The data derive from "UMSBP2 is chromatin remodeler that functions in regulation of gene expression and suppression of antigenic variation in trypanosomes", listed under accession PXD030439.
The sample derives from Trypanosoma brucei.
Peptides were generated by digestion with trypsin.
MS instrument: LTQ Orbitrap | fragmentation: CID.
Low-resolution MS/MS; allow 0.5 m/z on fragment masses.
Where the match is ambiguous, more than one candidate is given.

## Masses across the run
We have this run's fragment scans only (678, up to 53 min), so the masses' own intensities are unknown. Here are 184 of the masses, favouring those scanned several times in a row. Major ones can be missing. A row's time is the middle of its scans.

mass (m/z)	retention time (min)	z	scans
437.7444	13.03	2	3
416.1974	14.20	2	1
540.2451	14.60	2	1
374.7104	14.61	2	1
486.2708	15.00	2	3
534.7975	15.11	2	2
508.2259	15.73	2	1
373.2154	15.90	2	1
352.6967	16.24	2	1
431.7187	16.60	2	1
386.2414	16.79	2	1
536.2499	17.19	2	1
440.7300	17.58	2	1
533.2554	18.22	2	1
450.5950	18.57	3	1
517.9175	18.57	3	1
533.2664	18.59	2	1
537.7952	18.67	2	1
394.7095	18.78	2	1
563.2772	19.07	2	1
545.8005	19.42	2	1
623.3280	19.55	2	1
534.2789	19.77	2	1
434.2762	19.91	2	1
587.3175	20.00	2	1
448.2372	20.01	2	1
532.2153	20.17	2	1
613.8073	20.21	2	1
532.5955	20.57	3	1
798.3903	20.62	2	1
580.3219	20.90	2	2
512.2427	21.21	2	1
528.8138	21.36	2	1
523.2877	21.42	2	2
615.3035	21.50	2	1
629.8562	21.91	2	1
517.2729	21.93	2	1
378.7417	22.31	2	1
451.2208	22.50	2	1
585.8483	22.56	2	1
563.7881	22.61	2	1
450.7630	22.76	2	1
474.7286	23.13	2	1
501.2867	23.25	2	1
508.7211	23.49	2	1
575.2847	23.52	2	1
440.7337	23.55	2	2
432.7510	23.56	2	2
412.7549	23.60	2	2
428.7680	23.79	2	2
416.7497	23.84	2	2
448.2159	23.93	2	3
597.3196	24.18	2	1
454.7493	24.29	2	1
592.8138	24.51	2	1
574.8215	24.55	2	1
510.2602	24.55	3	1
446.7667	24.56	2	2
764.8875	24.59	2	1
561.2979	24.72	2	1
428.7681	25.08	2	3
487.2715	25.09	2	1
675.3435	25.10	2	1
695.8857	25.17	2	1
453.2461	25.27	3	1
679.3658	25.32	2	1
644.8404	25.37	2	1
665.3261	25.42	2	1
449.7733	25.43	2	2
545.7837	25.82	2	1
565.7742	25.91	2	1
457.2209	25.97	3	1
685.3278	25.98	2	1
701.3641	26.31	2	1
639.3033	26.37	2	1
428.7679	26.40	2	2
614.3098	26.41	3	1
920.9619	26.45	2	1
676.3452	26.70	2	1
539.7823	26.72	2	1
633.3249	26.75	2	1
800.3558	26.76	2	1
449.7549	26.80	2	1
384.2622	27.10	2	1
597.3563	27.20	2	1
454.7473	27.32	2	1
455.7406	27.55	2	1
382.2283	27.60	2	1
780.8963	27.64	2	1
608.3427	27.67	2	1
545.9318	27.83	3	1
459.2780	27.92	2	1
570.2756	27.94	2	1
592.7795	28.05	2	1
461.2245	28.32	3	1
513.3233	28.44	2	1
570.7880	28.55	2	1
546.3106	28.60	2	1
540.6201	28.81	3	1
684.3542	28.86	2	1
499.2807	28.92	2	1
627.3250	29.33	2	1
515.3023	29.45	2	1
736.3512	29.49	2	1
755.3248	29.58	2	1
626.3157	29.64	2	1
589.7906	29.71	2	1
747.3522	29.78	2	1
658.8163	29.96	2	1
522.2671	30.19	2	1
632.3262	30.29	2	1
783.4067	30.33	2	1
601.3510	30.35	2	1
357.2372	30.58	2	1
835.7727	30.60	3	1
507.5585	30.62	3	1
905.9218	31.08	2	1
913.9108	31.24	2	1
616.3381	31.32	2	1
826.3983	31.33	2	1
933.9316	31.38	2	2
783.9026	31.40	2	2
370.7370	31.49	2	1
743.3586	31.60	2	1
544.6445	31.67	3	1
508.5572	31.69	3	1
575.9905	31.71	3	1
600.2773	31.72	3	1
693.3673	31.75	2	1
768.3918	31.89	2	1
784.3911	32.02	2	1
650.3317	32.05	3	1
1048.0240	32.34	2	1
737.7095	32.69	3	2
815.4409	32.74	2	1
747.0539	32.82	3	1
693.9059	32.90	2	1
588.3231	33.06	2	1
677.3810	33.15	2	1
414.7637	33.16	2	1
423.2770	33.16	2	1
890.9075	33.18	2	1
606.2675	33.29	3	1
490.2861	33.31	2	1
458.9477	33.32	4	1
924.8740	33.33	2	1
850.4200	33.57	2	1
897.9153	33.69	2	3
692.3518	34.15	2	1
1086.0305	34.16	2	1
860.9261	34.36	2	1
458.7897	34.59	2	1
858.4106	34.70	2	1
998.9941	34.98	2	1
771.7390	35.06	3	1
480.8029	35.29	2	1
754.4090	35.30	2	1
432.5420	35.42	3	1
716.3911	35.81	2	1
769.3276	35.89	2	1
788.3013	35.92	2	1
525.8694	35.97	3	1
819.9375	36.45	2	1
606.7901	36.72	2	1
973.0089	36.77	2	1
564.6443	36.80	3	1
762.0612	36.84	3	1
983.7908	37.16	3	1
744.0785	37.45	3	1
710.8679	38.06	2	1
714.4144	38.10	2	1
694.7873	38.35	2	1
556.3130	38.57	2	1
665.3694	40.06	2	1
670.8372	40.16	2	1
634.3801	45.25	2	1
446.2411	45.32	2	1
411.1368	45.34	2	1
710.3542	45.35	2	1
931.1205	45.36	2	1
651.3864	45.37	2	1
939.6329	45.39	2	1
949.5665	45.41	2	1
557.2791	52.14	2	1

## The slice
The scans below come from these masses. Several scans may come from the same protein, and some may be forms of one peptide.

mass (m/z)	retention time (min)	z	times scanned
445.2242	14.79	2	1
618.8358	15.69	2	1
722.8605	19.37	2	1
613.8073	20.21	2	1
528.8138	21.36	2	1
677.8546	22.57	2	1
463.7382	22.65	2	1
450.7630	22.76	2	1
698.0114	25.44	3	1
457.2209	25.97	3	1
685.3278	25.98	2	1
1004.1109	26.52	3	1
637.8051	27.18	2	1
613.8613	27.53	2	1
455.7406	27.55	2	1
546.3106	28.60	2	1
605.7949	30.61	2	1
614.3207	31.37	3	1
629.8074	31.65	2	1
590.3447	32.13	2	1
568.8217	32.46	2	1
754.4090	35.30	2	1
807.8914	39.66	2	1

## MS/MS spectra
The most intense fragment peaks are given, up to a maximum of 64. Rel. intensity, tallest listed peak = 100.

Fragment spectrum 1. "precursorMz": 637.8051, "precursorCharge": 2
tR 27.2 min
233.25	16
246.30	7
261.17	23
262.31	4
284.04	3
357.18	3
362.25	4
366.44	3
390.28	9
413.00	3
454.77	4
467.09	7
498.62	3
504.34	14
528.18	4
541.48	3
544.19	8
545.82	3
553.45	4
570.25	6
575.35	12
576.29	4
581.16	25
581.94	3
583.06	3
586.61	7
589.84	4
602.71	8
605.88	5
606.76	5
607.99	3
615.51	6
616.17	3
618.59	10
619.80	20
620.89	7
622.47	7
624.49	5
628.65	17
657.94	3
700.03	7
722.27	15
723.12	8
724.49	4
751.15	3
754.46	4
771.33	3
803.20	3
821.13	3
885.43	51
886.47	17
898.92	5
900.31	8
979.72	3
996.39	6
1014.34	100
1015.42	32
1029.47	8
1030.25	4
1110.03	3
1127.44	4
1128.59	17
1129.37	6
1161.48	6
Call: LFEYM[Oxidation]AEEVK
Match confidence: very strong
Interpreted peaks:
233.25 a2+
246.30 y2+
261.17 b2+
357.18 y3-H2O+
362.25 a3+
390.28 b3+
504.34 y4+
553.45 b4+
575.35 y5+
576.29 y5+ iso1
581.16 y9++
628.65 precursor-H2O++
722.27 y6+
723.12 y6+ iso1
771.33 b6+
885.43 y7+
886.47 y7+ iso1
900.31 b7+
996.39 y8-H2O+
1014.34 y8+
1015.42 y8+ iso1
1029.47 b8+
1128.59 b9+
1161.48 y9+

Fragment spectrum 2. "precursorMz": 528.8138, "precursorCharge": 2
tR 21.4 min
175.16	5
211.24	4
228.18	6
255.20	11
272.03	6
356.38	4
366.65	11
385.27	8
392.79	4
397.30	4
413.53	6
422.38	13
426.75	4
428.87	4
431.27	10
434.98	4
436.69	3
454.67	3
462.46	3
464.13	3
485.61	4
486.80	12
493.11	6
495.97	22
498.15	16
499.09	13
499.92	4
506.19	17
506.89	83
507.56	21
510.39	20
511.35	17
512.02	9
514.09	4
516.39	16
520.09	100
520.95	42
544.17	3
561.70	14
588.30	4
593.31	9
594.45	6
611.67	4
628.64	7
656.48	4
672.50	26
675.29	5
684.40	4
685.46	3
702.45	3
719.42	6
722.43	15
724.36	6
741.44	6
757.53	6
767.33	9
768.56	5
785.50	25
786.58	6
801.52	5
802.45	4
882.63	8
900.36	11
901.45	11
Call: RVELSVTPR
Match confidence: very strong
Interpreted peaks:
175.16 y1+
228.18 a2+
255.20 y2-NH3+
272.03 y2+
385.27 b3+
498.15 b4+
520.09 precursor-H2O++
672.50 y6+
684.40 b6+
767.33 b7-H2O+
785.50 b7+
786.58 b7+ iso1
801.52 y7+
882.63 b8+
900.36 y8+

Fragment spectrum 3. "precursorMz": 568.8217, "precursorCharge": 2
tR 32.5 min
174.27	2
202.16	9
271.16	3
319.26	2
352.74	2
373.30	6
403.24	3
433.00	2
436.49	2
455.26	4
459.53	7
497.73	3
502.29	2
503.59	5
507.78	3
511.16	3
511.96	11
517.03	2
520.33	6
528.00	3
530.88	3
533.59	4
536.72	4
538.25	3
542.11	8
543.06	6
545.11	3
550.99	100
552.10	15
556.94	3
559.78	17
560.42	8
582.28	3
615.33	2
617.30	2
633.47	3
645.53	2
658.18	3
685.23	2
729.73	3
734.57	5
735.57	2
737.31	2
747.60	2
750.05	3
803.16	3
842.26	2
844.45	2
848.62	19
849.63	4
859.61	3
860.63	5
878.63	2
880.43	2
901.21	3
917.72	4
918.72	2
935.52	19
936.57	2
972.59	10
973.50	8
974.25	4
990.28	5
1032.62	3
Call: NSSNTIFLLK
Match confidence: very strong
Interpreted peaks:
202.16 b2+
271.16 b3-H2O+
373.30 y3+
403.24 b4+
511.96 y9++
520.33 y4+
559.78 precursor-H2O++
617.30 b6+
633.47 y5+
734.57 y6+
735.57 y6+ iso1
848.62 y7+
849.63 y7+ iso1
935.52 y8+
936.57 y8+ iso1
972.59 b9-H2O+

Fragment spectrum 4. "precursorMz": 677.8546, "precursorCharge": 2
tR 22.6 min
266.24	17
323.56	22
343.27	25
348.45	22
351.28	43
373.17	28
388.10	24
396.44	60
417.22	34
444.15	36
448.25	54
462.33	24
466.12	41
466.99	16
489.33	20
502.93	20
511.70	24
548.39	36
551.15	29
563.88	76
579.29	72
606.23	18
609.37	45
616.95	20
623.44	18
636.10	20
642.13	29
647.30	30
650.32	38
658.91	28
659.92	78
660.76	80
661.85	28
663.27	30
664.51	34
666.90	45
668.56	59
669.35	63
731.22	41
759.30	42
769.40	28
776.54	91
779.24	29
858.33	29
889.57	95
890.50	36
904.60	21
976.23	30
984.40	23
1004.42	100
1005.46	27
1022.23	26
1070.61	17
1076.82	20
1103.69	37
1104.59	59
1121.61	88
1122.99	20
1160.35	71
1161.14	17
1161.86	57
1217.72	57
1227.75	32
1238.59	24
Call: HGGVDIVTNEVSK
Match confidence: very strong
Interpreted peaks:
351.28 b4+
448.25 b5-H2O+
462.33 y4+
466.12 b5+
466.99 b5+ iso1
502.93 y9++ or b10-H2O++
579.29 b6+
609.37 y12++
776.54 y7+
889.57 y8+
890.50 y8+ iso1
1103.69 y10+
1121.61 b11+
1217.72 y12+

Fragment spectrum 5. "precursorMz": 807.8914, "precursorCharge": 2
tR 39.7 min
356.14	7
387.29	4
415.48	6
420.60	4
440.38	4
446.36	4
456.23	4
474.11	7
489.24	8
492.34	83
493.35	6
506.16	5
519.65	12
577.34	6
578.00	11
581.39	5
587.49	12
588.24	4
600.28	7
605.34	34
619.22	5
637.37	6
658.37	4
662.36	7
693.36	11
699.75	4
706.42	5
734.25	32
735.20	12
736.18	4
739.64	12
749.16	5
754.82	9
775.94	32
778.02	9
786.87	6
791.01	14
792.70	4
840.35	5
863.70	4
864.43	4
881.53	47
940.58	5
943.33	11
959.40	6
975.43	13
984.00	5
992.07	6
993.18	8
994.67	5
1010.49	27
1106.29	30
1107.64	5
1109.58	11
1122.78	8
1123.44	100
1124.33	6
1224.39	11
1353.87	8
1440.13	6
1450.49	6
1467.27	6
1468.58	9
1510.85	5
Call: NFEDVEFELPTFK
Match confidence: very strong
Interpreted peaks:
474.11 y4-H2O+
489.24 b4-NH3+
492.34 y4+
493.35 y4+ iso1
506.16 b4+
577.34 a5+
605.34 y5+ or b5+
734.25 y6+ or b6+
881.53 y7+
1010.49 y8+ or b8+
1106.29 b9-NH3+
1109.58 y9+
1123.44 b9+
1124.33 b9+ iso1
1224.39 y10+
1353.87 y11+
1450.49 b12-H2O+
1468.58 b12+

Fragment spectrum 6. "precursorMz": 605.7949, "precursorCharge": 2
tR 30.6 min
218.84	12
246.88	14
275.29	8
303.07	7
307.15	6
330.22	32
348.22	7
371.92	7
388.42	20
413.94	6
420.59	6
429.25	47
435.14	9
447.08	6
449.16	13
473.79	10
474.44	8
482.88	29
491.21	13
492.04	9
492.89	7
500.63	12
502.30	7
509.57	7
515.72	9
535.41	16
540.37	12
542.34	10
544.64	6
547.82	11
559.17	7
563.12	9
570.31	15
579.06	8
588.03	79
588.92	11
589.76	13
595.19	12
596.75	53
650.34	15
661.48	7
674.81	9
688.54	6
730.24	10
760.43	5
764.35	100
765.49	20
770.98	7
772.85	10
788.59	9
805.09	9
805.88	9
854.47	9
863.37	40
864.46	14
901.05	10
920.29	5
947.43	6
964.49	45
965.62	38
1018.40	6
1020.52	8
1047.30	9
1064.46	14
Call: DMTVNDFIQK
Match confidence: very strong
Interpreted peaks:
246.88 b2+
275.29 y2+
330.22 b3-H2O+
348.22 b3+
388.42 y3+
429.25 b4-H2O+
447.08 b4+
482.88 y8++
535.41 y4+
596.75 precursor-H2O++
650.34 y5+
764.35 y6+
765.49 y6+ iso1
863.37 y7+
864.46 y7+ iso1
947.43 y8-NH3+
964.49 y8+
1047.30 b9-NH3+
1064.46 b9+

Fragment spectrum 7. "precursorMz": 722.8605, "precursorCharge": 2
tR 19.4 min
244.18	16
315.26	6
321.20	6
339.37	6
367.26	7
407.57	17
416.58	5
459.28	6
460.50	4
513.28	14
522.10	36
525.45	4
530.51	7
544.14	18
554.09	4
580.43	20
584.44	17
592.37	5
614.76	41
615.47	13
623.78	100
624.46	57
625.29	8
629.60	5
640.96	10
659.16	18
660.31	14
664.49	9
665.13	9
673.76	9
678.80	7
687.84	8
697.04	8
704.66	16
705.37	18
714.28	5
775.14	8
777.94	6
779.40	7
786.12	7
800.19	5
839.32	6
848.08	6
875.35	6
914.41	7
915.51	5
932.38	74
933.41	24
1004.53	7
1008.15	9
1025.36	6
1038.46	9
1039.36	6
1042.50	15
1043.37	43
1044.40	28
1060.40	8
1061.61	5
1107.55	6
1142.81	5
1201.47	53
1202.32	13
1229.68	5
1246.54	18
Call: VVSVQGTDDHYPK
Match confidence: very strong
Interpreted peaks:
244.18 y2+
367.26 b4-H2O+
513.28 b5+
544.14 y4+
580.43 y10++
614.76 y11-H2O++
623.78 y11++
659.16 y5+
664.49 y12-H2O++
673.76 y12++
875.35 y7+
914.41 y8-H2O+
932.38 y8+
933.41 y8+ iso1
1038.46 b10+
1039.36 b10+ iso1
1042.50 y9-H2O+
1043.37 y9-NH3+
1044.40 y9-NH3+ iso1
1060.40 y9+
1201.47 b11+
1202.32 b11+ iso1
1246.54 y11+

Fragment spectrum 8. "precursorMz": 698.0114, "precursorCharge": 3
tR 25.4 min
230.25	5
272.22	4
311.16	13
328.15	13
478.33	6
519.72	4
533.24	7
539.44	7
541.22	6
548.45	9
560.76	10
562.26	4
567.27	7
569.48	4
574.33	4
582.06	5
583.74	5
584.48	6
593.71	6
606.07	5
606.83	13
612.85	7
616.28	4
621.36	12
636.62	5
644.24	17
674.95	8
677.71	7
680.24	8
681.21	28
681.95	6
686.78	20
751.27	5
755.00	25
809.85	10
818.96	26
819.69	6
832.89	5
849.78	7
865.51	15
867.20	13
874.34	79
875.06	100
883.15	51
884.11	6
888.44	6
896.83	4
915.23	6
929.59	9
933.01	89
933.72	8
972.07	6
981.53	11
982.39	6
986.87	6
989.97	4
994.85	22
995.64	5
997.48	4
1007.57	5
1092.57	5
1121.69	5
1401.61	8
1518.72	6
Call: NNVQQYHVQYEDNIVTK
Match confidence: very strong
Interpreted peaks:
230.25 y2-H2O+
311.16 b3-NH3+
328.15 b3+
567.27 b5-NH3+
574.33 y5+
584.48 b5+
755.00 y12++
809.85 y13-H2O++
818.96 y13++
874.34 y14-H2O++ or y14-NH3++
883.15 y14++
981.53 y8+
982.39 y8+ iso1
1092.57 y9-NH3+
1518.72 b12+

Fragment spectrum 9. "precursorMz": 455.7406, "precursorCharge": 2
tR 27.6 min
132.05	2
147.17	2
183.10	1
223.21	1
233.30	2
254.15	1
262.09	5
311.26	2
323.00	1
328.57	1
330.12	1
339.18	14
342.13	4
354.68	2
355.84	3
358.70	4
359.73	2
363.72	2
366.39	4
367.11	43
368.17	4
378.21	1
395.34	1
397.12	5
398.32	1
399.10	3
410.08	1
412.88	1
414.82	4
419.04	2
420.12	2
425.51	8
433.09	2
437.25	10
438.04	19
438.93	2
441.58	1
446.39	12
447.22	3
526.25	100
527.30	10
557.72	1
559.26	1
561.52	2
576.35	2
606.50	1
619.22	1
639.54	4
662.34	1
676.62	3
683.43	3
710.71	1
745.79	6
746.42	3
Call: EAAITFMK
Match confidence: strong
Interpreted peaks:
355.84 y6++
425.51 y3+
526.25 y4+
527.30 y4+ iso1
639.54 y5+
746.42 b7-H2O+

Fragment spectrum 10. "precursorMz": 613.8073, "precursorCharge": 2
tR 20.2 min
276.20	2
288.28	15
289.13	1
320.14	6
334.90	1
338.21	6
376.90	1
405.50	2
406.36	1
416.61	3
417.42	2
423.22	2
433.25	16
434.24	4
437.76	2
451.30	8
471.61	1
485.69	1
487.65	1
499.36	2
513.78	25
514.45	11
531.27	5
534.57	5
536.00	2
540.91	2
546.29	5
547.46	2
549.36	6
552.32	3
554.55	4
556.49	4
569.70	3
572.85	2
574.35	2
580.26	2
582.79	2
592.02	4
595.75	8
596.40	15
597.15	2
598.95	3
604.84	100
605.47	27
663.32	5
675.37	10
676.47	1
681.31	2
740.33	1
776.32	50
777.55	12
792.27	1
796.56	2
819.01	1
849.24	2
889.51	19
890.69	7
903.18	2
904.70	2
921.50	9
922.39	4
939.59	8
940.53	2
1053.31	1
Call: EAHITEEELR
Match confidence: very strong
Interpreted peaks:
288.28 y2+
320.14 b3-H2O+
338.21 b3+
423.22 a4+
433.25 b4-H2O+
451.30 b4+
513.78 y8++
546.29 y4+
547.46 y4+ iso1
549.36 y9++
552.32 b5+
604.84 precursor-H2O++
663.32 b6-H2O+
675.37 y5+
676.47 y5+ iso1
776.32 y6+
889.51 y7+
890.69 y7+ iso1
921.50 b8-H2O+
922.39 b8-H2O+ iso1
939.59 b8+
940.53 b8+ iso1

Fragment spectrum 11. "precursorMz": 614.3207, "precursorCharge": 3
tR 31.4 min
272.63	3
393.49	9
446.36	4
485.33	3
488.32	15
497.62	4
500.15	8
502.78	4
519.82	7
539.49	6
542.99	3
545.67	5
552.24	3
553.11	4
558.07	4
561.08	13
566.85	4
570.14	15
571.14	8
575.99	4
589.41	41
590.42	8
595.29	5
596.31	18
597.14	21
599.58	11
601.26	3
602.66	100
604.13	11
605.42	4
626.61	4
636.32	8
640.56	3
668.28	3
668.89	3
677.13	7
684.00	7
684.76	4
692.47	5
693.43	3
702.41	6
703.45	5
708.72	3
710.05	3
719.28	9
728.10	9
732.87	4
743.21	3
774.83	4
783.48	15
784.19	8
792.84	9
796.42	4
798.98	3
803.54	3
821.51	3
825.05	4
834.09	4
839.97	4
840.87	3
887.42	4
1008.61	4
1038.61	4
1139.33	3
Call: SGIEALSHENTLTELAR
Match confidence: very strong
Interpreted peaks:
488.32 y4+
519.82 b10++
570.14 b11++
589.41 y5+
590.42 y5+ iso1
636.32 y11++
692.47 y12++
702.41 y6+
719.28 y13-H2O++ or y13-NH3++
728.10 y13++
783.48 y14-H2O++
792.84 y14++
803.54 y7+
834.09 b16++
1038.61 b10+

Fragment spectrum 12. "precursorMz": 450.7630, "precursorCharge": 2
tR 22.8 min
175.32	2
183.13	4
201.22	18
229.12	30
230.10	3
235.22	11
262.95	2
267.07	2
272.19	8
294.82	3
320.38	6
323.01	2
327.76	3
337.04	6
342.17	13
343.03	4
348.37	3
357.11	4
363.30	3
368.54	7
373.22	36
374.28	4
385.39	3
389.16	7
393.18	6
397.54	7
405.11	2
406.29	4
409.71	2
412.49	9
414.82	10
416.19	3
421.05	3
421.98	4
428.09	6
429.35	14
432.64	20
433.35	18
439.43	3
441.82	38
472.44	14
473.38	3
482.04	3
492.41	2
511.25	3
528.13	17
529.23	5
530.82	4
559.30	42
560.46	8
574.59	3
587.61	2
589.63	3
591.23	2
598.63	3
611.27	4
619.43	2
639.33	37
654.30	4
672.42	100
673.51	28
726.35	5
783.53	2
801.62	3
Against scan 2, the neutral mass is about 156.10 Da lighter. Shared peaks include scan 2's y2+ and y6+. Moved by the same mass: that scan's b3+ to 229.12 (b2+ here), b4+ to 342.17 (b3+ here), b8+ to 726.35 (b7+ here).
Call: VELSVTPR
Match confidence: very strong
Interpreted peaks:
201.22 a2+
229.12 b2+
272.19 y2+
342.17 b3+
373.22 y3+
374.28 y3+ iso1
429.35 b4+
441.82 precursor-H2O++
472.44 y4+
473.38 y4+ iso1
559.30 y5+
560.46 y5+ iso1
611.27 b6-H2O+
672.42 y6+
673.51 y6+ iso1
726.35 b7+
783.53 y7-H2O+

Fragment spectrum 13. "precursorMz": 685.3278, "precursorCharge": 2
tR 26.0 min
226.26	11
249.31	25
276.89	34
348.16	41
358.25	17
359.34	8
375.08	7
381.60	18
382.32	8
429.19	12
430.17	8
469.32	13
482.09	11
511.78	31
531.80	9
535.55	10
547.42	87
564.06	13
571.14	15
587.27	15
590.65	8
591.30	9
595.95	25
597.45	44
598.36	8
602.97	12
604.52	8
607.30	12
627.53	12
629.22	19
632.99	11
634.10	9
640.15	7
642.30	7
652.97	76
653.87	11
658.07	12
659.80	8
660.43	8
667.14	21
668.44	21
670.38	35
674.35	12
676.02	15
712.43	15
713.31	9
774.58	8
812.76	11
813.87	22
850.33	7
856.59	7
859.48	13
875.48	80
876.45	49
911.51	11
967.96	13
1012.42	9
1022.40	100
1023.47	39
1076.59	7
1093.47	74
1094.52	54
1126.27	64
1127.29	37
Call: LYAFYDSEHPK
Match confidence: very strong
Interpreted peaks:
226.26 y2-H2O+
249.31 a2+
276.89 b2+
348.16 b3+
511.78 y8++
547.42 y9++
597.45 y5+
598.36 y5+ iso1
640.15 b5-H2O+
712.43 y6+
713.31 y6+ iso1
875.48 y7+
876.45 y7+ iso1
1022.40 y8+
1023.47 y8+ iso1
1076.59 y9-NH3+
1093.47 y9+
1094.52 y9+ iso1
1126.27 b9+
1127.29 b9+ iso1

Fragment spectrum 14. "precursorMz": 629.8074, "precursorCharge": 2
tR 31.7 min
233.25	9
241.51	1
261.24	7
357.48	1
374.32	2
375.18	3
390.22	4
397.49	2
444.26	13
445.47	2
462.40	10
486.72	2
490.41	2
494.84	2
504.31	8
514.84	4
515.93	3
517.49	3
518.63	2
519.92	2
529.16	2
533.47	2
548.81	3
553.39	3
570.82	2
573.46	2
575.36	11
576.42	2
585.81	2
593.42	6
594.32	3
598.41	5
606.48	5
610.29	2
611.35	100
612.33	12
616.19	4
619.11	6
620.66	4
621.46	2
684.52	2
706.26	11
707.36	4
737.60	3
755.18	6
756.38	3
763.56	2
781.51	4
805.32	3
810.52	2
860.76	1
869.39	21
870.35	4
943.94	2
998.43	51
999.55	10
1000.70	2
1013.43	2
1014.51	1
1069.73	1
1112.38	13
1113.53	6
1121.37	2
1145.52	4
Against scan 1, this peptide measures about 16.00 Da lighter. Recurring here: scan 1's b2+, b3+, b4+, y4+ and y5+. Moved by the same mass: that scan's b6+ to 755.18, b9+ to 1112.38, y6+ to 706.26, y7+ to 869.39, y8+ to 998.43.
Call: LFEYMAEEVK
Match confidence: very strong
Interpreted peaks:
233.25 a2+
261.24 b2+
375.18 y3+
390.22 b3+
504.31 y4+
553.39 b4+
573.46 y9++
575.36 y5+
576.42 y5+ iso1
706.26 y6+
707.36 y6+ iso1
755.18 b6+
869.39 y7+
870.35 y7+ iso1
998.43 y8+
999.55 y8+ iso1
1112.38 b9+
1113.53 b9+ iso1
1145.52 y9+

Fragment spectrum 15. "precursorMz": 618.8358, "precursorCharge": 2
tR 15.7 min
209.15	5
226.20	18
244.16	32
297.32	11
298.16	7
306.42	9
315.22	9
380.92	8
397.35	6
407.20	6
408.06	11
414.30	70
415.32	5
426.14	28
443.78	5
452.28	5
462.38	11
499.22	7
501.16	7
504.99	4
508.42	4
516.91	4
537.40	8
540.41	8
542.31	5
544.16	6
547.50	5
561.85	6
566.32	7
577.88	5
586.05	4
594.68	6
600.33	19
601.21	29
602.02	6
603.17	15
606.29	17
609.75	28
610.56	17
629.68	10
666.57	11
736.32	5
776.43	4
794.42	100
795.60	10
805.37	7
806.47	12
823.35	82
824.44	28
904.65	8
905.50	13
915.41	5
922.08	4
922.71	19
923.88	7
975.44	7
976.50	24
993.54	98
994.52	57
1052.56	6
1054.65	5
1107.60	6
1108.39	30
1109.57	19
Call: KGEQPPADVAPK
Match confidence: very strong
Interpreted peaks:
226.20 y2-H2O+
244.16 y2+
315.22 y3+ or b3+
414.30 y4+
426.14 b4-NH3+
540.41 b5+
600.33 y6+
609.75 precursor-H2O++
776.43 y8-H2O+
794.42 y8+
795.60 y8+ iso1
805.37 b8-H2O+
823.35 b8+
824.44 b8+ iso1
905.50 y9-NH3+ or b9-NH3+
975.44 b10-H2O+
976.50 b10-NH3+
993.54 b10+
994.52 b10+ iso1
1108.39 y11+
1109.57 y11+ iso1

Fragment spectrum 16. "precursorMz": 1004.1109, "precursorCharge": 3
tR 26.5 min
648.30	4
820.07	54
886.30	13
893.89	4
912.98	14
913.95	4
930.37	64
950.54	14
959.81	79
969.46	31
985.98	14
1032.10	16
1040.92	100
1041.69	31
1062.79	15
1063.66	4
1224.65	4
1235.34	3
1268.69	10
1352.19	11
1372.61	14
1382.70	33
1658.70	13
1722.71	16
Call: DGETAADGNVPPEVSQAGDGEKPPSDDQLD
Match confidence: weak
Interpreted peaks:
820.07 b17++
886.30 y8+
930.37 b10+
1032.10 y20-H2O++
1040.92 y20++
1062.79 b22++
1224.65 y24-H2O++
1372.61 y13+
1382.70 b28++
1658.70 y16+

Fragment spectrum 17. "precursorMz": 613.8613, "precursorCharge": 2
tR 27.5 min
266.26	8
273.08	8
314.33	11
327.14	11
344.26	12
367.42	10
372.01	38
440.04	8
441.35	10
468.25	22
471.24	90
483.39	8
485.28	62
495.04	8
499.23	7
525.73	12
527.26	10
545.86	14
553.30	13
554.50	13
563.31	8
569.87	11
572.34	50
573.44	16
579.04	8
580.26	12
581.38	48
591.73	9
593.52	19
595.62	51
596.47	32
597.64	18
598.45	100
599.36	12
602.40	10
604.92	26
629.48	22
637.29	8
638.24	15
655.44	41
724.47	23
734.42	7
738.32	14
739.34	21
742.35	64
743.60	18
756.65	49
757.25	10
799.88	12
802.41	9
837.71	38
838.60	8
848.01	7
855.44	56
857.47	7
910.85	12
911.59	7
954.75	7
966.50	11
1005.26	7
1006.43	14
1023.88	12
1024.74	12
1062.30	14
Call: ASNVLIGTPGIGK
Match confidence: very strong
Interpreted peaks:
273.08 b3+
344.26 a4+
372.01 b4+ or y8++
468.25 b5-NH3+
471.24 y5+
485.28 b5+
572.34 y6+
573.44 y6+ iso1
580.26 b6-H2O+
581.38 b6-NH3+
598.45 b6+
599.36 b6+ iso1
604.92 precursor-H2O++
629.48 y7+
637.29 b7-H2O+
655.44 b7+
724.47 y8-H2O+
738.32 b8-H2O+
739.34 b8-NH3+
742.35 y8+
756.65 b8+
855.44 y9+
954.75 y10+

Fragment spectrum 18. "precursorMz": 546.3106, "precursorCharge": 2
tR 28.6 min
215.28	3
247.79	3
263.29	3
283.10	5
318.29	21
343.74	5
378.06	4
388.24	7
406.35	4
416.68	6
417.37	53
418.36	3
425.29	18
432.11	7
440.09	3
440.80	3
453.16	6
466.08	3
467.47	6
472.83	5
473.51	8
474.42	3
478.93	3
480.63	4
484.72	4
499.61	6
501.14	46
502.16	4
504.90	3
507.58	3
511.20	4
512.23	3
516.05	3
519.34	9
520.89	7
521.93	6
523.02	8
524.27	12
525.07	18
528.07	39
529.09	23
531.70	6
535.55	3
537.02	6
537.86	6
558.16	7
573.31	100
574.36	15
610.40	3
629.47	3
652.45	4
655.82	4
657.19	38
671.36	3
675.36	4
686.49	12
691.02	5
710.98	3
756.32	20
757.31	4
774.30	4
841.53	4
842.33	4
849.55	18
Call: ELYIGVVGNK
Match confidence: very strong
Interpreted peaks:
215.28 a2+
318.29 y3+
388.24 b3-H2O+
406.35 b3+
417.37 y4+
418.36 y4+ iso1
425.29 y8++
519.34 b4+
573.31 y6+
574.36 y6+ iso1
675.36 b6+
686.49 y7+
849.55 y8+

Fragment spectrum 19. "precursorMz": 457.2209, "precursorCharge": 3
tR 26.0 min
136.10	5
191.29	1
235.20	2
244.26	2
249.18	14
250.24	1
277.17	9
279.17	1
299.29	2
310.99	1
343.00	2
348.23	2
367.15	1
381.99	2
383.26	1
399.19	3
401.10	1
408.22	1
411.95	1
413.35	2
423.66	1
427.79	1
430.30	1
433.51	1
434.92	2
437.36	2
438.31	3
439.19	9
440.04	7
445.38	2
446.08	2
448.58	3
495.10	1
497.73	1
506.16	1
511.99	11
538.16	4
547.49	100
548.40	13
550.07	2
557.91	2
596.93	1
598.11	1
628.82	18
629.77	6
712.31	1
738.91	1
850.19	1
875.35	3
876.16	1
Same neutral mass as scan 13, in a different charge state and at about the same time. Recurring here: that scan's b2+, b3+, y7+, y8++ and y9++.
Call: LYAFYDSEHPK
Match confidence: very strong
Interpreted peaks:
136.10 imm Y
249.18 a2+
277.17 b2+
299.29 y5++
348.23 b3+
438.31 y7++
511.99 y8++
538.16 y9-H2O++
547.49 y9++
628.82 y10++
875.35 y7+
876.16 y7+ iso1

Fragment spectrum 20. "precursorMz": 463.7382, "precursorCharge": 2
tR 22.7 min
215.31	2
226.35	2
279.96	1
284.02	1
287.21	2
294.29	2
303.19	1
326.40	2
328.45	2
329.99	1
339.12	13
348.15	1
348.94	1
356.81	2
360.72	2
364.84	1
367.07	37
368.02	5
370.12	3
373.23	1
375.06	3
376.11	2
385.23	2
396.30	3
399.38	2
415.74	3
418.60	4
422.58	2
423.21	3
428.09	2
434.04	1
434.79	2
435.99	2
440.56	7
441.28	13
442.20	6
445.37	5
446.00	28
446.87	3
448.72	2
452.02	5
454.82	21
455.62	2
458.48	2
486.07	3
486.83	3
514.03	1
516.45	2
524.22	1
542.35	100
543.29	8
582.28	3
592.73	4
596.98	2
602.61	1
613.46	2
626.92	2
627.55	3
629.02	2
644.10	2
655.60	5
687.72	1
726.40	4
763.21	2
Call: EAAITFM[Oxidation]K
Match confidence: very strong
Interpreted peaks:
367.07 b4-H2O+
368.02 b4-H2O+ iso1
423.21 y3-H2O+
441.28 y3+
454.82 precursor-H2O++
542.35 y4+
543.29 y4+ iso1
726.40 y6+

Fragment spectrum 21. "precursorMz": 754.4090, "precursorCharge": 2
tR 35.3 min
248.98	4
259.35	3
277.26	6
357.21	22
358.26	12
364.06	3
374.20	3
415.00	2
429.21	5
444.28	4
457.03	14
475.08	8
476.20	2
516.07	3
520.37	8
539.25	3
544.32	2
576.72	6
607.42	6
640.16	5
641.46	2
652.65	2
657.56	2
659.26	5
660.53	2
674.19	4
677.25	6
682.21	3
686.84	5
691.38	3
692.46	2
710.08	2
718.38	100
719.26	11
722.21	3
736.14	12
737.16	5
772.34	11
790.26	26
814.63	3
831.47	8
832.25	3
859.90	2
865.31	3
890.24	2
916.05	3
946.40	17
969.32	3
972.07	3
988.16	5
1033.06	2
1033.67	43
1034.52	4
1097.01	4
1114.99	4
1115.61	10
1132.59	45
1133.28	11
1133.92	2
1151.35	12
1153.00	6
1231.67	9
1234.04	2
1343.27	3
Call: EFVVSDIPTYPIK
Match confidence: very strong
Interpreted peaks:
248.98 a2+
277.26 b2+
357.21 y3+
457.03 b4-H2O+
475.08 b4+
476.20 b4+ iso1
520.37 y4+
544.32 b5-H2O+
659.26 b6-H2O+
677.25 b6+
718.38 y6+
719.26 y6+ iso1
772.34 b7-H2O+
790.26 b7+
831.47 y7+
946.40 y8+
1033.67 y9+
1034.52 y9+ iso1
1115.61 y10-NH3+
1132.59 y10+
1151.35 b10+
1231.67 y11+

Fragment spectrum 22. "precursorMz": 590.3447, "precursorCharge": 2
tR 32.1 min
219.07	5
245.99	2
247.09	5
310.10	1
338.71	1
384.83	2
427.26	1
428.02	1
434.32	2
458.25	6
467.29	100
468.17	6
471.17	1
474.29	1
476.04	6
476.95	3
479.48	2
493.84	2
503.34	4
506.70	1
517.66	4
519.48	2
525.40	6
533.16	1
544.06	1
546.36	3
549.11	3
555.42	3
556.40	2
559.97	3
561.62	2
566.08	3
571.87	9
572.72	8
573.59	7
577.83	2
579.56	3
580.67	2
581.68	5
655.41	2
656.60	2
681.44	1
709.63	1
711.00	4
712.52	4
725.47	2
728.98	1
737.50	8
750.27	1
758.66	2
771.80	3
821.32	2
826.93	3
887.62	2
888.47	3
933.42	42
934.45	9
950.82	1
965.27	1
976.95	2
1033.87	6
Call: FVPVLVGSAYK
Match confidence: very strong
Interpreted peaks:
247.09 b2+
467.29 y9++
525.40 y5+
655.41 b6+
712.52 b7+
737.50 y7+
933.42 y9+
934.45 y9+ iso1

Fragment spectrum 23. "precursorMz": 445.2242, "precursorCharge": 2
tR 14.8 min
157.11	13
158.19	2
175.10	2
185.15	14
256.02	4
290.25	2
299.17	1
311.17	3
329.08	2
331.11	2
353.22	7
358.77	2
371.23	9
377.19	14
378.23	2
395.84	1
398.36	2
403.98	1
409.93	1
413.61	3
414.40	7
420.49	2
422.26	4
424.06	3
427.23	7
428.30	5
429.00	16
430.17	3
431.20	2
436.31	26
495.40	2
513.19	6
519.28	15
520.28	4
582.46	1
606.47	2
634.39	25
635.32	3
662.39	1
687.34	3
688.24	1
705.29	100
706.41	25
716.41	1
Call: AIADAASDR
Match confidence: very strong
Interpreted peaks:
157.11 a2+ or y1-H2O+
175.10 y1+
185.15 b2+
371.23 b4+
377.19 y3+
378.23 y3+ iso1
436.31 precursor-H2O++
513.19 b6+
519.28 y5+
520.28 y5+ iso1
634.39 y6+
635.32 y6+ iso1
705.29 y7+
706.41 y7+ iso1

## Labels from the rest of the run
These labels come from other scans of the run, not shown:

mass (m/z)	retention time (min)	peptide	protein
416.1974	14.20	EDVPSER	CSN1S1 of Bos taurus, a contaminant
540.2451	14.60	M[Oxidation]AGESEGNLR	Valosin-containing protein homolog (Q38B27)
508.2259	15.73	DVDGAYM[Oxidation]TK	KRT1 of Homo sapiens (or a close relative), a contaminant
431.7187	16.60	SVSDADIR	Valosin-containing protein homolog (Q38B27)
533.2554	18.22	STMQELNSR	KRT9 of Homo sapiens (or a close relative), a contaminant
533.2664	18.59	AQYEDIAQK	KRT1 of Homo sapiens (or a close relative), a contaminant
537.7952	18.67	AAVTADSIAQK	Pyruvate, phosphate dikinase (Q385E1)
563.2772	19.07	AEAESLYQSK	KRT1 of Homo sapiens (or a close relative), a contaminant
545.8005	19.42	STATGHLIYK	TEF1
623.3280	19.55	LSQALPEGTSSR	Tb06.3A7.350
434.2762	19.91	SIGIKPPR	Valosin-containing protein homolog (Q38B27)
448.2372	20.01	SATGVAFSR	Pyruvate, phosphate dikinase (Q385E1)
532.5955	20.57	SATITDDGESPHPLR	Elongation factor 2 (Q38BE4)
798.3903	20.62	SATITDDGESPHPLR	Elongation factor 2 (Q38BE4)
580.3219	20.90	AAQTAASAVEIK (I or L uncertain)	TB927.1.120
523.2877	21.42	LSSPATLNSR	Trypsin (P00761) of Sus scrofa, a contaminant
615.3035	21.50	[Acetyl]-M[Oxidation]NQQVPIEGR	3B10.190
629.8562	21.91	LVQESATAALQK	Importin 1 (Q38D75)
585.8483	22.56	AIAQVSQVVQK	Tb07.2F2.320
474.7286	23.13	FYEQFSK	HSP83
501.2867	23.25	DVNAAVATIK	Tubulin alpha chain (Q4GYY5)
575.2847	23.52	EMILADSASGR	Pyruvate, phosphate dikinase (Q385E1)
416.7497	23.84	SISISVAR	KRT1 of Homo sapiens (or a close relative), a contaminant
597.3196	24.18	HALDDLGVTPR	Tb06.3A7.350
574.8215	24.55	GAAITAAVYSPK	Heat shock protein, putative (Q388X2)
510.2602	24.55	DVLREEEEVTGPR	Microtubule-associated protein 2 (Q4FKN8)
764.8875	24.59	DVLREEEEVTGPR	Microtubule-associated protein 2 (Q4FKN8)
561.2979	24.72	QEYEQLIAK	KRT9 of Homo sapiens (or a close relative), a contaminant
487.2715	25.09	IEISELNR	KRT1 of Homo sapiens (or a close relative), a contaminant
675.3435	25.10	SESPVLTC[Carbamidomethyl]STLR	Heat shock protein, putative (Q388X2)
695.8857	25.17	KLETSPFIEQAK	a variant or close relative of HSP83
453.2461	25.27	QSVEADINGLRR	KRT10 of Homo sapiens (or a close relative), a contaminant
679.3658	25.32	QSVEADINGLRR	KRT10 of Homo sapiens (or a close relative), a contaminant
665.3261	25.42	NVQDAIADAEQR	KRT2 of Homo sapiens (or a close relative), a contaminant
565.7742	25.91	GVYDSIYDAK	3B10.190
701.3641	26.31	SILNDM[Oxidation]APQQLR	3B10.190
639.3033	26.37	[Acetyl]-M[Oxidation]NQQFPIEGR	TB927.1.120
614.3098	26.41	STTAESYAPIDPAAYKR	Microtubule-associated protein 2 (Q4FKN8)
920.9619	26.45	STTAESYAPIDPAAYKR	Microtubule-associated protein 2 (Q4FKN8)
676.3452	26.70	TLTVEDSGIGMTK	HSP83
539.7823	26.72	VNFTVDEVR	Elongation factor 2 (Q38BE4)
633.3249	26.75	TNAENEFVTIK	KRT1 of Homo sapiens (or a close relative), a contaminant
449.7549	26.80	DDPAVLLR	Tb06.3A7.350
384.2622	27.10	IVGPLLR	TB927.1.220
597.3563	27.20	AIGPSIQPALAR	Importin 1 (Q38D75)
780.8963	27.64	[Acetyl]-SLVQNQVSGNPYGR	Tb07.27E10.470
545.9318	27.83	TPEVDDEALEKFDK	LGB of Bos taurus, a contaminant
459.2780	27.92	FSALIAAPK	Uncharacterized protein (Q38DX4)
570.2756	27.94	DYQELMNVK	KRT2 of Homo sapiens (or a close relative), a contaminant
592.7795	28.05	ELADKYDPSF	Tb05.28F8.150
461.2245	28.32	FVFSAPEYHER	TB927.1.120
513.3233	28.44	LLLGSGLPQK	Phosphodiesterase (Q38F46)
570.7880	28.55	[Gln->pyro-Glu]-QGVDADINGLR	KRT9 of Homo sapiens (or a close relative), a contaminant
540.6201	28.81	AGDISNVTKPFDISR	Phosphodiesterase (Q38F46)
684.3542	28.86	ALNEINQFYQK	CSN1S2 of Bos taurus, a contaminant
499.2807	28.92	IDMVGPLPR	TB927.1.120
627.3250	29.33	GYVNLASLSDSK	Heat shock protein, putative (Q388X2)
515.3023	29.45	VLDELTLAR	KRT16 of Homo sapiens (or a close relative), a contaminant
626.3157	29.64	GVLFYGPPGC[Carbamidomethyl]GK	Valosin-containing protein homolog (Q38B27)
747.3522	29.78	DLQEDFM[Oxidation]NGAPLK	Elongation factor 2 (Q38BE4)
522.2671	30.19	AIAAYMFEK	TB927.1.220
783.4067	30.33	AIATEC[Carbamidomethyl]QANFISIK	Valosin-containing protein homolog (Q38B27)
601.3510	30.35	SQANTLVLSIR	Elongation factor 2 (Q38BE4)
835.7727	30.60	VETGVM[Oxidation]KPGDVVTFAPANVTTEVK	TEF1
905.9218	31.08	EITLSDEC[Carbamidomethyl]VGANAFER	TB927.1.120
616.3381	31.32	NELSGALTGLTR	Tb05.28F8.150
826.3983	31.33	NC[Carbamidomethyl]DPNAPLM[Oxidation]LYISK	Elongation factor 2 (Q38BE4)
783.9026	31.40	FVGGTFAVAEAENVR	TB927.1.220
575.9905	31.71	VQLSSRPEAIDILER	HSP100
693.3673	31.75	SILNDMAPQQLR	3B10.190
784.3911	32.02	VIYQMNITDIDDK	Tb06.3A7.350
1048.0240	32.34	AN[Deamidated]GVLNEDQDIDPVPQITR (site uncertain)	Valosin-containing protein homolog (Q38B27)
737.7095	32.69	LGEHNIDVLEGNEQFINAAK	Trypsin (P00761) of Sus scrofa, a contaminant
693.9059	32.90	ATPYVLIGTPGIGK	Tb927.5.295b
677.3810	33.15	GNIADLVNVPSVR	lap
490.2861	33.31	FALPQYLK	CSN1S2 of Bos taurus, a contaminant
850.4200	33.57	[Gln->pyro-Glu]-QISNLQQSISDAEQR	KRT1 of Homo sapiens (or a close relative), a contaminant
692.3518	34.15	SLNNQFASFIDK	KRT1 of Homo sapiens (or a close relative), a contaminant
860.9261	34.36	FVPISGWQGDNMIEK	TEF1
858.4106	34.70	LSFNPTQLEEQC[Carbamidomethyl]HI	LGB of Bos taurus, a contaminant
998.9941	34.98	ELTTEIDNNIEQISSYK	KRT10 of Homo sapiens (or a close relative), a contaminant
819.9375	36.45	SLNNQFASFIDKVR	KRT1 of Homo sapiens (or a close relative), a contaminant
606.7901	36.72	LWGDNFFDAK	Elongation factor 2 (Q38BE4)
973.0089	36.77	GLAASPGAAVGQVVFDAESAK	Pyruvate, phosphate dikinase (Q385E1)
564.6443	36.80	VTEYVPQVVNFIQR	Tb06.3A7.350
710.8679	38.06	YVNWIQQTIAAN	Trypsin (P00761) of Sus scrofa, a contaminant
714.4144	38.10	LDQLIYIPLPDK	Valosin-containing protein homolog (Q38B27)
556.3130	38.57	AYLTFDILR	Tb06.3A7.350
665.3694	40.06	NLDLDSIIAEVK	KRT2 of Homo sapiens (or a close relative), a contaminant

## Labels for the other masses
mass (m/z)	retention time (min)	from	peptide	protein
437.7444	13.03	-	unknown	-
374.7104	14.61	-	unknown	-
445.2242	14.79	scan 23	AIADAASDR	Heat shock protein, putative (Q388X2)
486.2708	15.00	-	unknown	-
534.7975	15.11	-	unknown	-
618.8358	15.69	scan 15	KGEQPPADVAPK	3B10.75
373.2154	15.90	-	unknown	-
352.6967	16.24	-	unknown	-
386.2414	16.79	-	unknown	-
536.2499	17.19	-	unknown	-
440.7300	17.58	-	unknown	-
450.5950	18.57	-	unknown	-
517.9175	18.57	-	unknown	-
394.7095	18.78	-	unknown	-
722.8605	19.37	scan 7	VVSVQGTDDHYPK	Heat shock protein, putative (Q388X2)
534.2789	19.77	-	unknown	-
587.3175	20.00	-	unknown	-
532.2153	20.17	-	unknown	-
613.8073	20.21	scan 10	EAHITEEELR	Heat shock protein, putative (Q388X2)
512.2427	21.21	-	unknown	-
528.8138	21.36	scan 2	RVELSVTPR	Heat shock protein, putative (Q388X2)
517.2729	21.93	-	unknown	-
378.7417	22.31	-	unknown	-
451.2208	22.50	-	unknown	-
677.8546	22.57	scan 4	HGGVDIVTNEVSK	Heat shock protein, putative (Q388X2)
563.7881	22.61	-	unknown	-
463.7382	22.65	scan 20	EAAITFM[Oxidation]K	3B10.75
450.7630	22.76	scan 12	VELSVTPR	Heat shock protein, putative (Q388X2)
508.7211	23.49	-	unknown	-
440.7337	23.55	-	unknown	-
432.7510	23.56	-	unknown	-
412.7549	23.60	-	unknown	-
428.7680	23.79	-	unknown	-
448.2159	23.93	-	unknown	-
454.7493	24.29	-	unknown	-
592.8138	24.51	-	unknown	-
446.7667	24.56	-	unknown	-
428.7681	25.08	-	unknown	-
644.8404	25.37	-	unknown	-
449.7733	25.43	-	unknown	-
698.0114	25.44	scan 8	NNVQQYHVQYEDNIVTK	3B10.75
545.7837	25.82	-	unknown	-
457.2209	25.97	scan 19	LYAFYDSEHPK	Heat shock protein, putative (Q388X2)
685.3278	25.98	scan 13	LYAFYDSEHPK	Heat shock protein, putative (Q388X2)
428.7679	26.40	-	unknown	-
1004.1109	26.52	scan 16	DGETAADGNVPPEVSQAGDGEKPPSDDQLD (uncertain)	Heat shock protein, putative (Q388X2), if the peptide is right
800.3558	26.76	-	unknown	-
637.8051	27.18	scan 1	LFEYM[Oxidation]AEEVK	Heat shock protein, putative (Q388X2)
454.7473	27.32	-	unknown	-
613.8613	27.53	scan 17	ASNVLIGTPGIGK	TB927.1.220
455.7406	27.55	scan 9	EAAITFMK	3B10.75
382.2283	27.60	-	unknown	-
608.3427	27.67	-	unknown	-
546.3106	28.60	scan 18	ELYIGVVGNK	3B10.75
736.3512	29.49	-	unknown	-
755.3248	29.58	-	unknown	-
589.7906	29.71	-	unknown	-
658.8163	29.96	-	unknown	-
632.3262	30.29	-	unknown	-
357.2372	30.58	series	probably a PEG-type polymer or detergent, one of a series 44.026 Da apart in neutral mass	-
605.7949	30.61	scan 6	DMTVNDFIQK	TB927.1.220
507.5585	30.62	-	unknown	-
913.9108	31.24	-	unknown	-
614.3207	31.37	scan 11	SGIEALSHENTLTELAR	TB927.1.220
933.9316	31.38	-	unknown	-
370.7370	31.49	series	probably a PEG-type polymer or detergent, one of a series 44.026 Da apart in neutral mass	-
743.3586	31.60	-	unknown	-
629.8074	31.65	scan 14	LFEYMAEEVK	Heat shock protein, putative (Q388X2)
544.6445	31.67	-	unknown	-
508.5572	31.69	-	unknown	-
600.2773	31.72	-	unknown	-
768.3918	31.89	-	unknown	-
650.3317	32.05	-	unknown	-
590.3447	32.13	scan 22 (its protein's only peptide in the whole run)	FVPVLVGSAYK	Elongation factor G, mitochondrial (Q38BA0) (rests on one peptide)
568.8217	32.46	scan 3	NSSNTIFLLK	Heat shock protein, putative (Q388X2)
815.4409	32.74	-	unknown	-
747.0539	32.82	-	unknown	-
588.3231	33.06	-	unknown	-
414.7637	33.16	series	probably a PEG-type polymer or detergent, one of a series 44.026 Da apart in neutral mass	-
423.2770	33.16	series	probably a PEG-type polymer or detergent, one of a series 44.026 Da apart in neutral mass	-
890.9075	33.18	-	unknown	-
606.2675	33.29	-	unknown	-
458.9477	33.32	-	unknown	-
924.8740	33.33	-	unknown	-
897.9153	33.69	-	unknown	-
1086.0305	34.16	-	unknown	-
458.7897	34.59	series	probably a PEG-type polymer or detergent, one of a series 44.026 Da apart in neutral mass	-
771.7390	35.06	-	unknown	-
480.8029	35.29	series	probably a PEG-type polymer or detergent, one of a series 44.026 Da apart in neutral mass	-
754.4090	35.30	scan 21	EFVVSDIPTYPIK	Heat shock protein, putative (Q388X2)
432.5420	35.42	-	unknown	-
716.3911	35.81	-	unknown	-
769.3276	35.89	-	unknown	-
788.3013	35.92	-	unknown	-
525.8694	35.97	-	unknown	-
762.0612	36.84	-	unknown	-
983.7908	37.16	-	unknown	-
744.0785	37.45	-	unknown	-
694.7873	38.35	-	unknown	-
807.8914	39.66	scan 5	NFEDVEFELPTFK	Heat shock protein, putative (Q388X2)
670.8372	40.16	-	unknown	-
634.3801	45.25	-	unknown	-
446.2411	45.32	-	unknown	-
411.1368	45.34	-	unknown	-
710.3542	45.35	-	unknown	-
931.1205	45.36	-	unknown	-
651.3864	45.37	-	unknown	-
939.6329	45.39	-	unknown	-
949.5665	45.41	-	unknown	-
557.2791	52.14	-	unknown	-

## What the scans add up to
- Scans 1, 2, 3, 4, 5, 7, 10, 12, 13, 14, 19, 21 and 23: 11 peptides of Heat shock protein, putative (Tb10.389.0880, Q388X2). These scans cover residues 20-32, 59-68, 247-256, 397-409, 432-444, 458-468, 558-566, 665-673, 676-688 and 705-714 of its 811 residues. Scan 16 may belong here too.
- Scans 6, 11 and 17: 3 peptides of Retrotransposon hot spot (RHS) protein, putative retrotransposon hot spot protein 1 (RHS1), putative (TB927.1.220, Q8IFI0). These scans cover residues 81-90, 332-344 and 627-643 of its 833 residues.
- Scans 8, 9, 15, 18 and 20: 4 peptides of Retrotransposon hot spot (RHS) protein, putative (3B10.75, Q584N4). These scans cover residues 232-239, 256-267, 372-381 and 648-664 of its 674 residues.